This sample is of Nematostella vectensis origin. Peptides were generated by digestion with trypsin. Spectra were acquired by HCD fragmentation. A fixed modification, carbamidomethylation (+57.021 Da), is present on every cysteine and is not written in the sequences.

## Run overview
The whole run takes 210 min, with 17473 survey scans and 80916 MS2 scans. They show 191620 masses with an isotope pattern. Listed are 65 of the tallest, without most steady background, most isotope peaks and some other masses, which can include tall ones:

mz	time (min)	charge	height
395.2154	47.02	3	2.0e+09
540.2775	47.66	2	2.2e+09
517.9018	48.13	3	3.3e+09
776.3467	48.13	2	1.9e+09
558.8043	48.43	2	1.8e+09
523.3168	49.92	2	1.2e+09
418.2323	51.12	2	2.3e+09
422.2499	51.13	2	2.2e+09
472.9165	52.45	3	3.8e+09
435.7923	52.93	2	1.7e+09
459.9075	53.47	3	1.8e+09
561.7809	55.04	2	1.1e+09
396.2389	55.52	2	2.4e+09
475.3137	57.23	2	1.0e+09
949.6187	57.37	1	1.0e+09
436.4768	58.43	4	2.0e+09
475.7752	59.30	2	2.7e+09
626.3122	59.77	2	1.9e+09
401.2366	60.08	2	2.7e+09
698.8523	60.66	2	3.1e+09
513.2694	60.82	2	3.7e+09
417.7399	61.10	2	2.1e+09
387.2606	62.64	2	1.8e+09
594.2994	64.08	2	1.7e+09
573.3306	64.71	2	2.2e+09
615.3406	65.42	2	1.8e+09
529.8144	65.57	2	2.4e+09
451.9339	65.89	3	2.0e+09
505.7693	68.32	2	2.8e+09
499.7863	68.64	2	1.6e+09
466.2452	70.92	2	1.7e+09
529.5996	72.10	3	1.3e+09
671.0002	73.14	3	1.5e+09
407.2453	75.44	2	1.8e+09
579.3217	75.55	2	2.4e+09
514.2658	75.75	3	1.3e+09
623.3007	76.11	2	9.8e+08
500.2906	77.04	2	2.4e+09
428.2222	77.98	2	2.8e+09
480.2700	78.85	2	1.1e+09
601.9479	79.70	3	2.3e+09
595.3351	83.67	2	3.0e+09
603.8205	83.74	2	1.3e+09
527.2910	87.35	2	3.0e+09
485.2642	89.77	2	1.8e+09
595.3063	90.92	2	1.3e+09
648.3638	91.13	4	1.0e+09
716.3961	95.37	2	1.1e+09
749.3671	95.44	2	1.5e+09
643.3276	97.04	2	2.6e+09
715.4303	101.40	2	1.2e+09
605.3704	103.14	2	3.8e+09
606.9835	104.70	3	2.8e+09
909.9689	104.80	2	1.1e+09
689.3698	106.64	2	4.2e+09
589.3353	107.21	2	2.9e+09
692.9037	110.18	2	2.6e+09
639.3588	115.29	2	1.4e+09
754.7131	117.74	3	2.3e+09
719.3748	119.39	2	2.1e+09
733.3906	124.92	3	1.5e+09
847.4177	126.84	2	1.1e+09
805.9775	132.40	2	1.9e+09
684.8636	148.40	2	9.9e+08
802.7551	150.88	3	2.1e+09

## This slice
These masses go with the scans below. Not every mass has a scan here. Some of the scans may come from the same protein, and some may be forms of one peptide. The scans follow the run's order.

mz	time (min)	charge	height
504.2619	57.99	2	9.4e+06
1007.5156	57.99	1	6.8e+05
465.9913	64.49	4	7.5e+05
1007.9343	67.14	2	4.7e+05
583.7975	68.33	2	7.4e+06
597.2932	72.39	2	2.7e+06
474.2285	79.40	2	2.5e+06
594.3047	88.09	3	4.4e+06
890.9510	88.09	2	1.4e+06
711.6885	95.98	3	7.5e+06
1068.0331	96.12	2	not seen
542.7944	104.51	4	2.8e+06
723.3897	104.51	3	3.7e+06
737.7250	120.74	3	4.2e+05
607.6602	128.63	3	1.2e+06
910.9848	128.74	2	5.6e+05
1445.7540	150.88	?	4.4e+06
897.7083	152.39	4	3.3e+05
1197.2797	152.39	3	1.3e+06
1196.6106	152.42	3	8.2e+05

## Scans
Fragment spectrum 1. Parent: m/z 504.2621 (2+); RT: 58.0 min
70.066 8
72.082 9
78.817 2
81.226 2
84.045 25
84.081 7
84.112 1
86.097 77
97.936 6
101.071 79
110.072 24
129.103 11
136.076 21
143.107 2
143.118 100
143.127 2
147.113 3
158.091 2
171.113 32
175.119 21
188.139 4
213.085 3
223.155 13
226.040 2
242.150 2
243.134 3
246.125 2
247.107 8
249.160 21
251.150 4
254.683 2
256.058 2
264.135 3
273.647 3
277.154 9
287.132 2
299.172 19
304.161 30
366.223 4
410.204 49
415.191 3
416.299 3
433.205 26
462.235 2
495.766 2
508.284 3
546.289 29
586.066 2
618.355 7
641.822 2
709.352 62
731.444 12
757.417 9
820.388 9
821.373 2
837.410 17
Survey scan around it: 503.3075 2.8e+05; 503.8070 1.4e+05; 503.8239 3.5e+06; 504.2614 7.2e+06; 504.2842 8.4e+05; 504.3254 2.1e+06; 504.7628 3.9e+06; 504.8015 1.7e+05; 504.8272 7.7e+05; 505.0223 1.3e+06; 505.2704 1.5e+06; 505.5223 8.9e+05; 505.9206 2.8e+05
Top hit: GLQYIEER, 99%
Labelled peaks: 84.05: immonium E-H2O | 86.10: immonium L/I | 101.07: immonium Q | 136.08: immonium Y | 143.12: a2 | 158.09: y1-NH3 | 171.11: b2 | 175.12: y1 | 242.15: internal-LQ | 243.13: internal-IE | 249.16: internal-YI-CO | 273.65: y4++ | 277.15: internal-YI | 287.13: y2-NH3 | 299.17: b3 | 304.16: y2 | 410.20: y6-H2O++ | 415.19: y3-H2O | 433.21: y3 | 462.24: b4 | 546.29: y4 | 709.35: y5 | 820.39: y6-NH3 | 837.41: y6

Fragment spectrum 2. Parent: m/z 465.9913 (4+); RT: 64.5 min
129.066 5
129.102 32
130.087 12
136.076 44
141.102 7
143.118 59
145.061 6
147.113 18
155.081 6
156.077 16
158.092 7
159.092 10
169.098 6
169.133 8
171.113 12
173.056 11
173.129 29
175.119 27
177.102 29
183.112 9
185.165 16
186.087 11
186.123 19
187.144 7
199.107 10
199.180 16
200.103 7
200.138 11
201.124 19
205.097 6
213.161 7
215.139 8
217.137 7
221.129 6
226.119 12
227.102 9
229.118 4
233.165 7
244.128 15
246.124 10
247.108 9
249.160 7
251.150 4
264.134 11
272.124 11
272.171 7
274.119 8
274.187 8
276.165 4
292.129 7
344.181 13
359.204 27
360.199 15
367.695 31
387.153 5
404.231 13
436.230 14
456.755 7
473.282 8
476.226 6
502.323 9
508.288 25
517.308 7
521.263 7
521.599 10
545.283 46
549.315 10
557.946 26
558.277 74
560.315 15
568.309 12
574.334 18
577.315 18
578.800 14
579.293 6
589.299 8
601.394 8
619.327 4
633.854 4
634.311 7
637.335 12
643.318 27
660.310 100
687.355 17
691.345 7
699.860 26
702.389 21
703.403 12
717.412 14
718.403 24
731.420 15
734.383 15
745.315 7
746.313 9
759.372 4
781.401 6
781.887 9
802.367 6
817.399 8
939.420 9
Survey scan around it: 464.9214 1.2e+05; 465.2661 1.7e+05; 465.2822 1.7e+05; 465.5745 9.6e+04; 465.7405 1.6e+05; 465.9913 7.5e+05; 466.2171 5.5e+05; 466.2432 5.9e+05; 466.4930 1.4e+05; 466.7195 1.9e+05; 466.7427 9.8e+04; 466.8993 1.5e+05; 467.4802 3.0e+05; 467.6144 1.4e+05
Top hit: GLQYIEERHPEFVSR picked at isotope +1, 99%
Labelled peaks: 136.08: immonium Y | 143.12: a2 | 158.09: y1-NH3 | 171.11: b2 | 175.12: y1 | 367.70: y6++ | 436.23: y7++ | 508.29: y4 | 521.26: y12+++ | 521.60: y12+++ 13C | 578.80: y9++ | 619.33: y5-H2O | 634.31: y10-H2O++ | 637.34: y5 | 643.32: y10++ | 691.35: y11-NH3++ | 699.86: y11++ | 734.38: y6 | 781.40: y12++

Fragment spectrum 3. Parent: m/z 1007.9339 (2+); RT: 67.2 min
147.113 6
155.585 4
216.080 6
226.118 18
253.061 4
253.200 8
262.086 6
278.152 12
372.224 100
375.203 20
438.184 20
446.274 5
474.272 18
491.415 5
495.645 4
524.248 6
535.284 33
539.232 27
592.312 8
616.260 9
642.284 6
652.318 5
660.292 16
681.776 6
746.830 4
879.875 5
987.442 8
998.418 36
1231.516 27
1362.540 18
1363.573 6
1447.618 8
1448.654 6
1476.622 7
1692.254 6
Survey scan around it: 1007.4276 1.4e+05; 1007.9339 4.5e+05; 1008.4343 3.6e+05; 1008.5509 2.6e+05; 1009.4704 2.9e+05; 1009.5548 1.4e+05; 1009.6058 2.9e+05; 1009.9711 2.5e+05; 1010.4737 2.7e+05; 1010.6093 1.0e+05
Top hit: ERGSETPTEEDMITCMK picked at isotope +1, 99%
Labelled peaks: 147.11: y1 | 262.09: internal-TC | 278.15: y2 | 438.18: y3 | 539.23: y4 | 616.26: b11++ | 642.28: b6-H2O | 652.32: y5 | 660.29: b6 | 681.78: b12++ | 987.44: b9 | 998.42: precursor-H2O++ | 1231.52: b11 | 1362.54: b12

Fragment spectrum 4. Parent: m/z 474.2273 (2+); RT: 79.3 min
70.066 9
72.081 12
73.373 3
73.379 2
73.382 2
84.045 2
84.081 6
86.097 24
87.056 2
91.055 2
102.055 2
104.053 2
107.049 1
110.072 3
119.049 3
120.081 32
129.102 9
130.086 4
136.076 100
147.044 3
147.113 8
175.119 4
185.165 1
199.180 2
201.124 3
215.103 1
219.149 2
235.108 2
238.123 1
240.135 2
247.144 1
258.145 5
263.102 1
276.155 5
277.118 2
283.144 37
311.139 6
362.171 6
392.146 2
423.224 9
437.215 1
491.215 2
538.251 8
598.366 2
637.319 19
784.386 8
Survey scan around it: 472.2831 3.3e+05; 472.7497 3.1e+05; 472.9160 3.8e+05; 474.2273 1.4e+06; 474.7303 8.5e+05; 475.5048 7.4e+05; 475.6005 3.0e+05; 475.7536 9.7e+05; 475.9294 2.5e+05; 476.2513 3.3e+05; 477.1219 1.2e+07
Top hit: YFVDFEK, 99%
Labelled peaks: 72.08: immonium V | 84.05: immonium E-H2O | 84.08: immonium K-NH3 | 102.06: immonium E | 120.08: immonium F | 129.10: y1-H2O | 130.09: y1-NH3 | 136.08: immonium Y | 147.11: y1 | 215.10: internal-VD | 219.15: internal-FV-CO | 235.11: internal-DF-CO | 247.14: internal-FV | 258.15: y2-H2O | 263.10: internal-DF | 276.16: y2 | 277.12: internal-FE | 283.14: a2 | 311.14: b2 | 362.17: internal-FVD | 392.15: internal-DFE | 423.22: y3 | 491.22: internal-VDFE | 538.25: y4 | 637.32: y5 | 784.39: y6

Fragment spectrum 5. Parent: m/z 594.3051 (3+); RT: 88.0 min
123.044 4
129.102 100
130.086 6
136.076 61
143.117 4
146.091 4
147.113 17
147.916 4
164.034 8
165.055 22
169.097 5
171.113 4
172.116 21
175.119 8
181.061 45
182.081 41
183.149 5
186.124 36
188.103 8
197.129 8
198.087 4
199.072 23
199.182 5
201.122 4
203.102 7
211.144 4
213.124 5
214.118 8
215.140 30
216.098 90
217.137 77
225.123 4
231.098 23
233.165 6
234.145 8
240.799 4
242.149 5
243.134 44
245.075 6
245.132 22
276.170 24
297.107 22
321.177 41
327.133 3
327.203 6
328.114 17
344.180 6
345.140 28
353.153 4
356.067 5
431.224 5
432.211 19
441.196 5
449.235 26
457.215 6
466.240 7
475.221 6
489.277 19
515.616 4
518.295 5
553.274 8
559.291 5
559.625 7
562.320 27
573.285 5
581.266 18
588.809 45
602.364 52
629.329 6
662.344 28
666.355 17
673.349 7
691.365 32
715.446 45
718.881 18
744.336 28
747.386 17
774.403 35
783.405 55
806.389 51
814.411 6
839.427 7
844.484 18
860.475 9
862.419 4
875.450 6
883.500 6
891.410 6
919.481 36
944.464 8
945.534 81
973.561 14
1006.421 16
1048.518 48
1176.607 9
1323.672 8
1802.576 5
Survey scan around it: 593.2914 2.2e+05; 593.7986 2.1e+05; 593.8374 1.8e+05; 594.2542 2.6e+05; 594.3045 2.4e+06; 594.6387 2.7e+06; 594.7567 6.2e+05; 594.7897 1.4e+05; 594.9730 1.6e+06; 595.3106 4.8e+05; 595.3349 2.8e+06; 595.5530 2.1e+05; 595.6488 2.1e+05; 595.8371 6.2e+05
Top hit: SQELFKELDEIQSSK, 99%
Labelled peaks: 129.10: y1-H2O | 130.09: y1-NH3 | 147.11: y1 | 188.10: a2 | 198.09: b2-H2O | 199.07: b2-NH3 | 216.10: b2 | 225.12: y4++ | 234.15: y2 | 321.18: y3 | 327.13: b3-H2O | 328.11: b3-NH3 | 345.14: b3 | 431.22: y4-H2O | 432.21: y4-NH3 | 441.20: b4-NH3 | 449.24: y4 | 518.30: internal-ELFK | 562.32: y5 | 588.81: y10++ | 662.34: y11++ | 673.35: y6-H2O | 691.37: y6 | 718.88: y12++ | 774.40: y13-H2O++ | 783.41: y13++ | 806.39: y7 | 919.48: y8 | 1048.52: y9 | 1176.61: y10 | 1323.67: y11

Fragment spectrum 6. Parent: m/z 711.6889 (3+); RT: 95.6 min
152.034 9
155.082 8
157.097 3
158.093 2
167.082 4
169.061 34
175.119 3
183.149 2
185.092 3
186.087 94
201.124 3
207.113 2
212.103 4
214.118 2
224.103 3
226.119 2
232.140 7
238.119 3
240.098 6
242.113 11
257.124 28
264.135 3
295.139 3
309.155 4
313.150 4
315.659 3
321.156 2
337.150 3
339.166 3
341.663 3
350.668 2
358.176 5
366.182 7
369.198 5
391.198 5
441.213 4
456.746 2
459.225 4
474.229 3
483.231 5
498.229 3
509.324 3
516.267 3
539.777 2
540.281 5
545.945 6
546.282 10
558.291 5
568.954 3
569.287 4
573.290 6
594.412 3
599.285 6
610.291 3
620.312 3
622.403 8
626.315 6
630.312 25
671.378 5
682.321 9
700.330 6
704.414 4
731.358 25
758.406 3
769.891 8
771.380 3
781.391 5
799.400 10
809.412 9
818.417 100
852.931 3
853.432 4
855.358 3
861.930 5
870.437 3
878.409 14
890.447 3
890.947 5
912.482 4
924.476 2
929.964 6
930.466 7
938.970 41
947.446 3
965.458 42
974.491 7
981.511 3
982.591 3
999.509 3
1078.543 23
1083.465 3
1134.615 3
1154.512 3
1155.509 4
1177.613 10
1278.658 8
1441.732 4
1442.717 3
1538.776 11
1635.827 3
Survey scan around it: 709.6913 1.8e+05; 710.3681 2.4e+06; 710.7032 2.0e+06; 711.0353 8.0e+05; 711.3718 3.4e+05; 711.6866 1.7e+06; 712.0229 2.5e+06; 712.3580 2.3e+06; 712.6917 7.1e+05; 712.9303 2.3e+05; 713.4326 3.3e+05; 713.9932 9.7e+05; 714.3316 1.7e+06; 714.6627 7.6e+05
Top hit: GQAPGSPPYTVLSFTGGFHGR, 99%
Labelled peaks: 155.08: internal-PG | 157.10: internal-SP-CO | 158.09: a2 | 167.08: internal-SP-H2O | 169.06: b2-NH3 | 175.12: y1 | 185.09: internal-SP | 186.09: b2 | 201.12: internal-TV | 224.10: internal-PGS-H2O | 226.12: internal-APG | 232.14: y2 | 240.10: b3-NH3 | 242.11: internal-PGS | 257.12: b3 | 313.15: internal-APGS | 315.66: y6++ | 337.15: b4-NH3 | 339.17: internal-PGSP | 358.18: internal-PPY | 366.18: y7++ | 369.20: y3 | 459.23: internal-PPYT | 474.23: y9-H2O++ | 483.23: y9++ | 498.23: b6 | 516.27: y4 | 539.78: y10++ | 558.29: internal-PPYTV | 573.29: y5 | 599.29: internal-PGSPPY | 626.32: y18+++ | 630.31: y6 | 671.38: internal-PPYTVL | 731.36: y7 | 769.89: y14++ | 809.41: y15-H2O++ | 818.42: y15++ | 852.93: y16-H2O++ | 853.43: y16-H2O++ 13C | 861.93: y16++ | 890.45: y17++ | 890.95: y17++ 13C | 929.96: y18-H2O++ | 930.47: y18-NH3++ | 938.97: y18++ | 947.45: y9-H2O | 965.46: y9 | 974.49: y19++ | 1078.54: y10 | 1177.61: y11 | 1278.66: y12 | 1441.73: y13 | 1538.78: y14 | 1635.83: y15

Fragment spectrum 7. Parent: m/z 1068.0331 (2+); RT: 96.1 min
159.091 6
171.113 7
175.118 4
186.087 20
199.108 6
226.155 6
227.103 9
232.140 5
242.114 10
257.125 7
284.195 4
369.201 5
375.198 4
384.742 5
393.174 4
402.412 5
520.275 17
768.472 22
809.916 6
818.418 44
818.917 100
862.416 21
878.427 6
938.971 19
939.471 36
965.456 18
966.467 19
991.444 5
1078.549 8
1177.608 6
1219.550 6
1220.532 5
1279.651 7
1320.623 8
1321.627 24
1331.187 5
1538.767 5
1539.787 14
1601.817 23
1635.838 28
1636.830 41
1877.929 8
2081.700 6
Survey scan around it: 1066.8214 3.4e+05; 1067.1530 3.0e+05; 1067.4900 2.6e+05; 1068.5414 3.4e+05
Top hit: GQAPGSPPYTVLSFTGGFHGR picked at isotope +2, 99%
Labelled peaks: 175.12: y1 | 186.09: b2 | 232.14: y2 | 242.11: internal-PGS | 257.13: b3 | 369.20: y3 | 393.17: internal-SFTG | 809.92: y15-NH3++ | 818.42: y15++ | 818.92: y15++ 13C | 878.43: y8 | 938.97: y18++ | 939.47: y18++ 13C | 965.46: y9 | 966.47: y9 13C | 1078.55: y10 | 1177.61: y11 | 1538.77: y14 | 1635.84: y15 | 1636.83: y15 13C

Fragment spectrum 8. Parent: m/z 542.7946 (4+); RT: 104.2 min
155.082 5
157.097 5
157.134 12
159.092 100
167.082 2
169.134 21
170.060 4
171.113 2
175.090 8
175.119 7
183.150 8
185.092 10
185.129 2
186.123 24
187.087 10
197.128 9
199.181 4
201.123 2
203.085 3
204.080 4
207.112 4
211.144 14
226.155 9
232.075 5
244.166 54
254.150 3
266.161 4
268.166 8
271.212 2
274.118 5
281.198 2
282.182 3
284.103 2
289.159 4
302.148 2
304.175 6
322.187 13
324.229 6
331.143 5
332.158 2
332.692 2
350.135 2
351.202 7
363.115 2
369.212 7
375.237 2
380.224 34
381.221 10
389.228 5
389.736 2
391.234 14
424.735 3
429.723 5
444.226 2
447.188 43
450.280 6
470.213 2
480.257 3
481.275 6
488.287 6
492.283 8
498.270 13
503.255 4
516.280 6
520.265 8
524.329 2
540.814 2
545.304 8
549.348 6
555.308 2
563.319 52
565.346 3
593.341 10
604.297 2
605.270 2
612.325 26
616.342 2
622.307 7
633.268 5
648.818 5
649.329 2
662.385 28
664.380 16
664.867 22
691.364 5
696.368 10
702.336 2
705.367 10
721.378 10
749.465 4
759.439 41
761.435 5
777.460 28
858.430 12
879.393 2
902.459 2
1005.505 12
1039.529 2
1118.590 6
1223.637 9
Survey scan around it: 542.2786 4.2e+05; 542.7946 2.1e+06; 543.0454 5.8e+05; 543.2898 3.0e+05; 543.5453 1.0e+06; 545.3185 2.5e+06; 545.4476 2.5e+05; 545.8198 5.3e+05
Top hit: AIHKVDIPSFDWPVATFPK, 99%
Labelled peaks: 157.10: internal-PS-CO | 157.13: a2 | 159.09: immonium W | 167.08: internal-PS-H2O | 169.13: internal-PV-CO | 171.11: internal-VA | 183.15: internal-IP-CO | 185.09: internal-PS | 185.13: b2 | 197.13: internal-PV | 211.14: internal-IP | 226.16: y2-H2O | 244.17: y2 | 266.16: internal-HK | 268.17: internal-PVA | 304.18: b3-H2O | 322.19: b3 | 332.16: internal-PSF | 332.69: b6++ | 350.14: internal-SFD | 369.21: internal-PVAT | 380.22: y7++ | 389.23: b7++ | 391.23: y3 | 447.19: internal-PSFD | 450.28: b4 | 480.26: internal-HKVD | 481.28: b9++ | 492.28: y4 | 516.28: internal-PVATF | 545.30: y5-H2O | 549.35: b5 | 563.32: y5 | 612.33: b11++ | 633.27: internal-PSFDW | 662.39: y6 | 664.38: b6 | 696.37: b12-H2O++ | 705.37: b12++ | 749.47: a7 | 759.44: y7 | 777.46: b7 | 1223.64: b11

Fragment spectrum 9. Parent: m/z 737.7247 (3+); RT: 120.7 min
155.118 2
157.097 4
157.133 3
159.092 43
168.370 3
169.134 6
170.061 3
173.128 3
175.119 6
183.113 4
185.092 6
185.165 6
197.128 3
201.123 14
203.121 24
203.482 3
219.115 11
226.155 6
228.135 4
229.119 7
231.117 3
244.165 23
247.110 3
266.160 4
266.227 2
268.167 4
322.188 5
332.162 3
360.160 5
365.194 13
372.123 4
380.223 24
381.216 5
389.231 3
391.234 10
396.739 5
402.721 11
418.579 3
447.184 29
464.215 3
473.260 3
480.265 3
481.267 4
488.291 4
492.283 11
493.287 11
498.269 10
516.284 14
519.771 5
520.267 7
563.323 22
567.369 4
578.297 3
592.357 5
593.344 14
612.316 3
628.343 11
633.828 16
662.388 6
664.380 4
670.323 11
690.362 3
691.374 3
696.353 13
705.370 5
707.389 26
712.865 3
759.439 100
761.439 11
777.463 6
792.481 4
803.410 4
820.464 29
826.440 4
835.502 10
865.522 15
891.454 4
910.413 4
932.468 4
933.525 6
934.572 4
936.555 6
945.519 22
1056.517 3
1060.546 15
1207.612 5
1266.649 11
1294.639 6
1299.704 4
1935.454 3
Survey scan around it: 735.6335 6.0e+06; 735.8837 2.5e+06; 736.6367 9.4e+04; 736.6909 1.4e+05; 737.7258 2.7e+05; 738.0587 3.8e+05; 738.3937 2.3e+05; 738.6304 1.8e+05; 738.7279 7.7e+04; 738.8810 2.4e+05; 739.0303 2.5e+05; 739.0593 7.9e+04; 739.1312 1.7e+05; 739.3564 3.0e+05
Against scan 8, the neutral mass is about 43.00 Da heavier. Shared peaks include that scan's y2, y3, y4, y5, y6, y7 and y7++. Moved by the same mass: that scan's b2 to 228.14, b3 to 365.19, b4 to 493.29, b5 to 592.36, b6 to 707.39.
Top hit: (+43.01)-AIHKVDIPSFDWPVATFPK, 85%; alternatively none of these, 15%
Labelled peaks: 157.10: internal-PS-CO | 159.09: immonium W | 169.13: internal-PV-CO | 185.09: internal-PS | 197.13: internal-PV | 201.12: internal-DI-CO | 226.16: y2-H2O | 228.14: b2 | 229.12: internal-DI | 244.17: y2 | 266.16: internal-HK | 268.17: internal-PVA | 332.16: internal-PSF | 365.19: b3 | 380.22: y7++ | 391.23: y3 | 447.18: internal-PSFD | 473.26: y8++ | 492.28: y4 | 493.29: b4 | 516.28: internal-PVATF | 563.32: y5 | 592.36: b5 | 633.83: b11++ | 662.39: y6 | 690.36: b6-NH3 | 696.35: y12++ | 707.39: b6 | 759.44: y7 | 820.46: b7 | 945.52: y8 | 1060.55: y9 | 1207.61: y10 | 1266.65: b11 | 1294.64: y11

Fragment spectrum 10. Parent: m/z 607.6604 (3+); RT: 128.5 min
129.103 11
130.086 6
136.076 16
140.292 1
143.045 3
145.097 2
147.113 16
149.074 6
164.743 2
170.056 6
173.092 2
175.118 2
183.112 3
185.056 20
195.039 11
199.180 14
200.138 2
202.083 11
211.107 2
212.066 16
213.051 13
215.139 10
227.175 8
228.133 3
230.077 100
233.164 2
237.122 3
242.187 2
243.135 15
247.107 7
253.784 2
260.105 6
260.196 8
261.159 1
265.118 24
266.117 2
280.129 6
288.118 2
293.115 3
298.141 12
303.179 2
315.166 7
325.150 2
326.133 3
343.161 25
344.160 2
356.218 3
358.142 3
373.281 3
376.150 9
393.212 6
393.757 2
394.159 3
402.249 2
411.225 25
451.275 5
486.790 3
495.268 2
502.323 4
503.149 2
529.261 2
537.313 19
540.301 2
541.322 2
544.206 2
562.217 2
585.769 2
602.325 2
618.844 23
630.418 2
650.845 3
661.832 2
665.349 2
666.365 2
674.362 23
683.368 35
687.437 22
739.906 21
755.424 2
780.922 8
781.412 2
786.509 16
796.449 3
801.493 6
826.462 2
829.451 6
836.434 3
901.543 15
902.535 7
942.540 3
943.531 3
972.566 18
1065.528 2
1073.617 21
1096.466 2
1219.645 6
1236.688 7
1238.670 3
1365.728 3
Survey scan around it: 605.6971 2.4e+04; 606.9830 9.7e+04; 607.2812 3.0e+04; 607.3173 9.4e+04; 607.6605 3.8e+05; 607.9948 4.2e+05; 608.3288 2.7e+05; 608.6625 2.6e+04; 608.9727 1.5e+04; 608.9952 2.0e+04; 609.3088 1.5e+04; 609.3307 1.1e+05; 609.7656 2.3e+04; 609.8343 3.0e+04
Top hit: DNLIEYTADVGKELLK, 99%
Labelled peaks: 129.10: y1-H2O | 130.09: y1-NH3 | 136.08: immonium Y | 145.10: internal-TA-CO | 147.11: y1 | 173.09: internal-TA | 199.18: internal-LI-CO | 200.14: internal-NL-CO | 202.08: a2 | 212.07: b2-H2O | 213.05: b2-NH3 | 215.14: internal-IE-CO | 227.18: internal-LI | 228.13: internal-NL | 230.08: b2 | 237.12: internal-YT-CO | 242.19: y2-H2O | 243.14: internal-IE | 247.11: internal-YT-H2O | 260.20: y2 | 265.12: internal-YT | 288.12: internal-TAD | 293.12: internal-EY | 315.17: a3 | 325.15: b3-H2O | 326.13: b3-NH3 | 343.16: b3 | 356.22: internal-LIE | 373.28: y3 | 376.15: internal-EYT-H2O | 393.76: y7++ | 394.16: internal-EYT | 451.28: y8++ | 486.79: y9++ | 502.32: y4 | 537.31: y10++ | 618.84: y11++ | 630.42: y5 | 674.36: y12-H2O++ | 683.37: y12++ | 687.44: y6 | 739.91: y13++ | 786.51: y7 | 796.45: y14++ | 901.54: y8 | 972.57: y9 | 1073.62: y10 | 1219.65: y11-NH3 | 1236.69: y11 | 1365.73: y12
Probably mixed in: MQFLGYHLNIAEVGAR, charge 3, m/z 606.98; its peaks: 175.12: y1 | 260.11: b2 | 303.18: y3 | 602.33: y6 | 829.45: y8 | 942.54: y9

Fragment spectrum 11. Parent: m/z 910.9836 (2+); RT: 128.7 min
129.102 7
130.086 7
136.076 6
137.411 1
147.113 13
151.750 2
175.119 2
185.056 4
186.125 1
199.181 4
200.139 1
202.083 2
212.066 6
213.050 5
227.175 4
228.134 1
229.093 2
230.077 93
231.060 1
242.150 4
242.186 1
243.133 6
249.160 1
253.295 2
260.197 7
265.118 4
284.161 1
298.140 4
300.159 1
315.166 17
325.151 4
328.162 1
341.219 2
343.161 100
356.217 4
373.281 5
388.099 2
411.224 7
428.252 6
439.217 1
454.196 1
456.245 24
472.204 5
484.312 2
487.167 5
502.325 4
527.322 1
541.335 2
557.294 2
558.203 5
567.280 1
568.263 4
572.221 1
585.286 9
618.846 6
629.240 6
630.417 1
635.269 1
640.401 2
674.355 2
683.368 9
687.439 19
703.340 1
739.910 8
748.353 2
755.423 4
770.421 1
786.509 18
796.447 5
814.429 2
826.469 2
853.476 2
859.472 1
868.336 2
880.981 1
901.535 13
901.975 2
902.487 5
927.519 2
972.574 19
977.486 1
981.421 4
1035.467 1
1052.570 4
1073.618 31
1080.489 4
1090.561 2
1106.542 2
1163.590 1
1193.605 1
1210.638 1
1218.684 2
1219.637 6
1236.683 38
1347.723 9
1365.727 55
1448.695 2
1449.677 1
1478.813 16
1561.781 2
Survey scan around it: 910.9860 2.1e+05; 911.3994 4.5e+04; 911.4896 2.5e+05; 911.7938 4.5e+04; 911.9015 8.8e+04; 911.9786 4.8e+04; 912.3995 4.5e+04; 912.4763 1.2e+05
Same neutral mass as scan 10, at another charge and at about the same time. The peaks in common include that scan's y9, y10, y11, y11++, y12, y12++, y13++ and y14++.
Top hit: DNLIEYTADVGKELLK, 99%
Labelled peaks: 129.10: y1-H2O | 130.09: y1-NH3 | 136.08: immonium Y | 147.11: y1 | 186.13: internal-GK | 199.18: internal-LI-CO | 200.14: internal-NL-CO | 202.08: a2 | 212.07: b2-H2O | 213.05: b2-NH3 | 227.18: internal-LI | 228.13: internal-NL | 230.08: b2 | 242.19: y2-H2O | 243.13: internal-IE | 260.20: y2 | 265.12: internal-YT | 315.17: a3 | 325.15: b3-H2O | 341.22: internal-NLI | 343.16: b3 | 356.22: internal-LIE | 373.28: y3 | 428.25: a4 | 439.22: b4-NH3 | 456.25: b4 | 484.31: y4-H2O | 502.33: y4 | 557.29: a5 | 567.28: b5-H2O | 568.26: b5-NH3 | 585.29: b5 | 618.85: y11++ | 630.42: y5 | 683.37: y12++ | 687.44: y6 | 739.91: y13++ | 748.35: b6 | 786.51: y7 | 796.45: y14++ | 853.48: y15++ | 901.54: y8 | 901.98: precursor-H2O++ | 972.57: y9 | 1035.47: b9 | 1073.62: y10 | 1218.68: y11-H2O | 1236.68: y11 | 1347.72: y12-H2O | 1365.73: y12 | 1448.70: b13 | 1478.81: y13 | 1561.78: b14

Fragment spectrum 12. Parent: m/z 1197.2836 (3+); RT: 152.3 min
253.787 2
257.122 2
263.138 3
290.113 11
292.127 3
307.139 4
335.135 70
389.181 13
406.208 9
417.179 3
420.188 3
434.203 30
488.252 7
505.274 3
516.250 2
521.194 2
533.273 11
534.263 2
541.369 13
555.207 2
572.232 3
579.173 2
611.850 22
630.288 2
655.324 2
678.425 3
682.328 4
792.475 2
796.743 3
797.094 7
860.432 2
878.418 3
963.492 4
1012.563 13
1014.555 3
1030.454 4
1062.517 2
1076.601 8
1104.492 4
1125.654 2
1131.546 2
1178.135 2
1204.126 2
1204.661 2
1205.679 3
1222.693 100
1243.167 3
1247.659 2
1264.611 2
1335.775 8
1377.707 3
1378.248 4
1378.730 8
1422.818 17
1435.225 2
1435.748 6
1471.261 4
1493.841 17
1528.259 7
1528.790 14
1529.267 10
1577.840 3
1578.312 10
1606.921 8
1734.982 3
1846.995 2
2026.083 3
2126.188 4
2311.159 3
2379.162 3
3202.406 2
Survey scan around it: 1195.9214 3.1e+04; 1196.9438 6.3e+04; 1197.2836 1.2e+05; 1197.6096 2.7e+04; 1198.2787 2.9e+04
Top hit: GNYVVDADGNVMLDVYQ(+0.98)QIASIPLGYNHPALLK picked at isotope +1, 70%; alternatively GNYVVDADGNVMLDVYQQ(+0.98)IASIPLGYNHPALLK picked at isotope +1, 15%; alternatively none of these, 15%
Labelled peaks (best match): 263.14: internal-YV | 307.14: a3 | 335.14: b3 | 406.21: a4 | 417.18: b4-NH3 | 434.20: b4 | 505.27: a5 | 516.25: b5-NH3 | 533.27: b5 | 541.37: y5 | 611.85: y11++ | 630.29: b6-H2O | 678.43: y6 | 682.33: internal-PLGYNH | 792.48: y7 | 1012.56: y9 | 1104.49: b11 | 1125.65: y10 | 1205.68: y11-NH3 | 1222.69: y11 | 1243.17: y22++ | 1335.78: y12 | 1378.25: y25++ | 1422.82: y13 | 1435.75: y26++ | 1471.26: y27++ | 1493.84: y14 | 1528.79: y28++ | 1578.31: y29++ | 1606.92: y15 | 1734.98: y16 | 1847.00: y17-NH3 | 2126.19: y19

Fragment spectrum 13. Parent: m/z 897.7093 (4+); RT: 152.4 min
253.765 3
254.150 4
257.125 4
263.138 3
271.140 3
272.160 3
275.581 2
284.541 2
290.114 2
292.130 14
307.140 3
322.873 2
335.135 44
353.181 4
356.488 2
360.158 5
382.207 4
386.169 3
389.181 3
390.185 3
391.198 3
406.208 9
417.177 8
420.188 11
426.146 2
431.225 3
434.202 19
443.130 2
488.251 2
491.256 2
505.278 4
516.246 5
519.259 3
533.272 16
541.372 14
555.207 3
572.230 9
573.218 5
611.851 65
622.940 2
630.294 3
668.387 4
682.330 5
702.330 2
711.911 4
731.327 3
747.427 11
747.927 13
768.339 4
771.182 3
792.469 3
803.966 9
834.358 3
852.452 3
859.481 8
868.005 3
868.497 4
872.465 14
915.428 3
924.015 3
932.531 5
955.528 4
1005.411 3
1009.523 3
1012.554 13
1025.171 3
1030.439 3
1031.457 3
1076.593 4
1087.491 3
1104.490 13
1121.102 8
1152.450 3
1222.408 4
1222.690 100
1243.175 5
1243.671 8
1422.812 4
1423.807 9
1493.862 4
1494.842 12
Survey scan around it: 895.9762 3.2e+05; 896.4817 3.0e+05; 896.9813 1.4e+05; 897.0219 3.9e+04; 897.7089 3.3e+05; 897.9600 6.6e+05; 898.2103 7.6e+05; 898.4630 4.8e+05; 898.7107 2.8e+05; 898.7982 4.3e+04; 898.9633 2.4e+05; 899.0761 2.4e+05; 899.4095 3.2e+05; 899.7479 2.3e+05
Top hit: GNYVVDADGNVMLDVYQQIASIPLGYNHPALLK, 99%
Labelled peaks: 254.15: internal-IAS-H2O | 257.13: internal-QQ | 263.14: internal-YV | 271.14: internal-GNV | 272.16: internal-IAS | 292.13: internal-YQ | 307.14: a3 | 335.14: b3 | 360.16: internal-MLD | 386.17: internal-DGNV | 391.20: internal-VYQ | 406.21: a4 | 417.18: b4-NH3 | 420.19: internal-YQQ | 431.23: internal-PLGY | 434.20: b4 | 505.28: a5 | 516.25: b5-NH3 | 533.27: b5 | 541.37: y5 | 611.85: y11++ | 630.29: b6-H2O | 668.39: y12++ | 682.33: internal-PLGYNH | 711.91: y13++ | 747.43: y14++ | 747.93: y14++ 13C | 792.47: y7 | 803.97: y15++ | 834.36: b8 | 859.48: y16-NH3++ | 868.01: y16++ | 955.53: y8 | 1005.41: b10 | 1012.55: y9 | 1104.49: b11 | 1222.69: y11 | 1422.81: y13 | 1493.86: y14

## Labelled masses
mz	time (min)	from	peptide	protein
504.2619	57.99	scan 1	GLQYIEER	(S)-3-amino-2-methylpropionate transaminase (A7SPT6)
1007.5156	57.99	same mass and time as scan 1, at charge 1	GLQYIEER	(S)-3-amino-2-methylpropionate transaminase (A7SPT6)
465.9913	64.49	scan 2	GLQYIEERHPEFVSR picked at isotope +1	(S)-3-amino-2-methylpropionate transaminase (A7SPT6)
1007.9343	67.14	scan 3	ERGSETPTEEDMITCMK picked at isotope +1	(S)-3-amino-2-methylpropionate transaminase (A7SPT6)
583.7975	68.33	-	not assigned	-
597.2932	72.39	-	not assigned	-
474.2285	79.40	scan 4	YFVDFEK	(S)-3-amino-2-methylpropionate transaminase (A7SPT6)
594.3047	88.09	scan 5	SQELFKELDEIQSSK	(S)-3-amino-2-methylpropionate transaminase (A7SPT6)
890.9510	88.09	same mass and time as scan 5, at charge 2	SQELFKELDEIQSSK	(S)-3-amino-2-methylpropionate transaminase (A7SPT6)
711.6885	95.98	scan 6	GQAPGSPPYTVLSFTGGFHGR	(S)-3-amino-2-methylpropionate transaminase (A7SPT6)
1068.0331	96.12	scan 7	GQAPGSPPYTVLSFTGGFHGR picked at isotope +2	(S)-3-amino-2-methylpropionate transaminase (A7SPT6)
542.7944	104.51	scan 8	AIHKVDIPSFDWPVATFPK	(S)-3-amino-2-methylpropionate transaminase (A7SPT6)
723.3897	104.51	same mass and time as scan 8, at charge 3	AIHKVDIPSFDWPVATFPK	(S)-3-amino-2-methylpropionate transaminase (A7SPT6)
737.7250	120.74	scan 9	(+43.01)-AIHKVDIPSFDWPVATFPK	(S)-3-amino-2-methylpropionate transaminase (A7SPT6)
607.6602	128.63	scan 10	DNLIEYTADVGKELLK	(S)-3-amino-2-methylpropionate transaminase (A7SPT6)
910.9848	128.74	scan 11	DNLIEYTADVGKELLK	(S)-3-amino-2-methylpropionate transaminase (A7SPT6)
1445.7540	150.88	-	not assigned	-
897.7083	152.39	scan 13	GNYVVDADGNVMLDVYQQIASIPLGYNHPALLK	(S)-3-amino-2-methylpropionate transaminase (A7SPT6)
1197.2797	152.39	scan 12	GNYVVDADGNVMLDVYQ(+0.98)QIASIPLGYNHPALLK picked at isotope +1 (uncertain)	(S)-3-amino-2-methylpropionate transaminase (A7SPT6)
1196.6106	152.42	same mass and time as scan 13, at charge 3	GNYVVDADGNVMLDVYQQIASIPLGYNHPALLK	(S)-3-amino-2-methylpropionate transaminase (A7SPT6)

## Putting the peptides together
- Scans 1, 2, 3, 4, 5, 6, 7, 8, 9, 10, 11, 12 and 13: 9 peptides of (S)-3-amino-2-methylpropionate transaminase (NEMVEDRAFT_v1g227385, A7SPT6). These scans cover residues 10-24, 28-34, 37-69, 138-175, 187-205 and 357-387 of its 463 residues.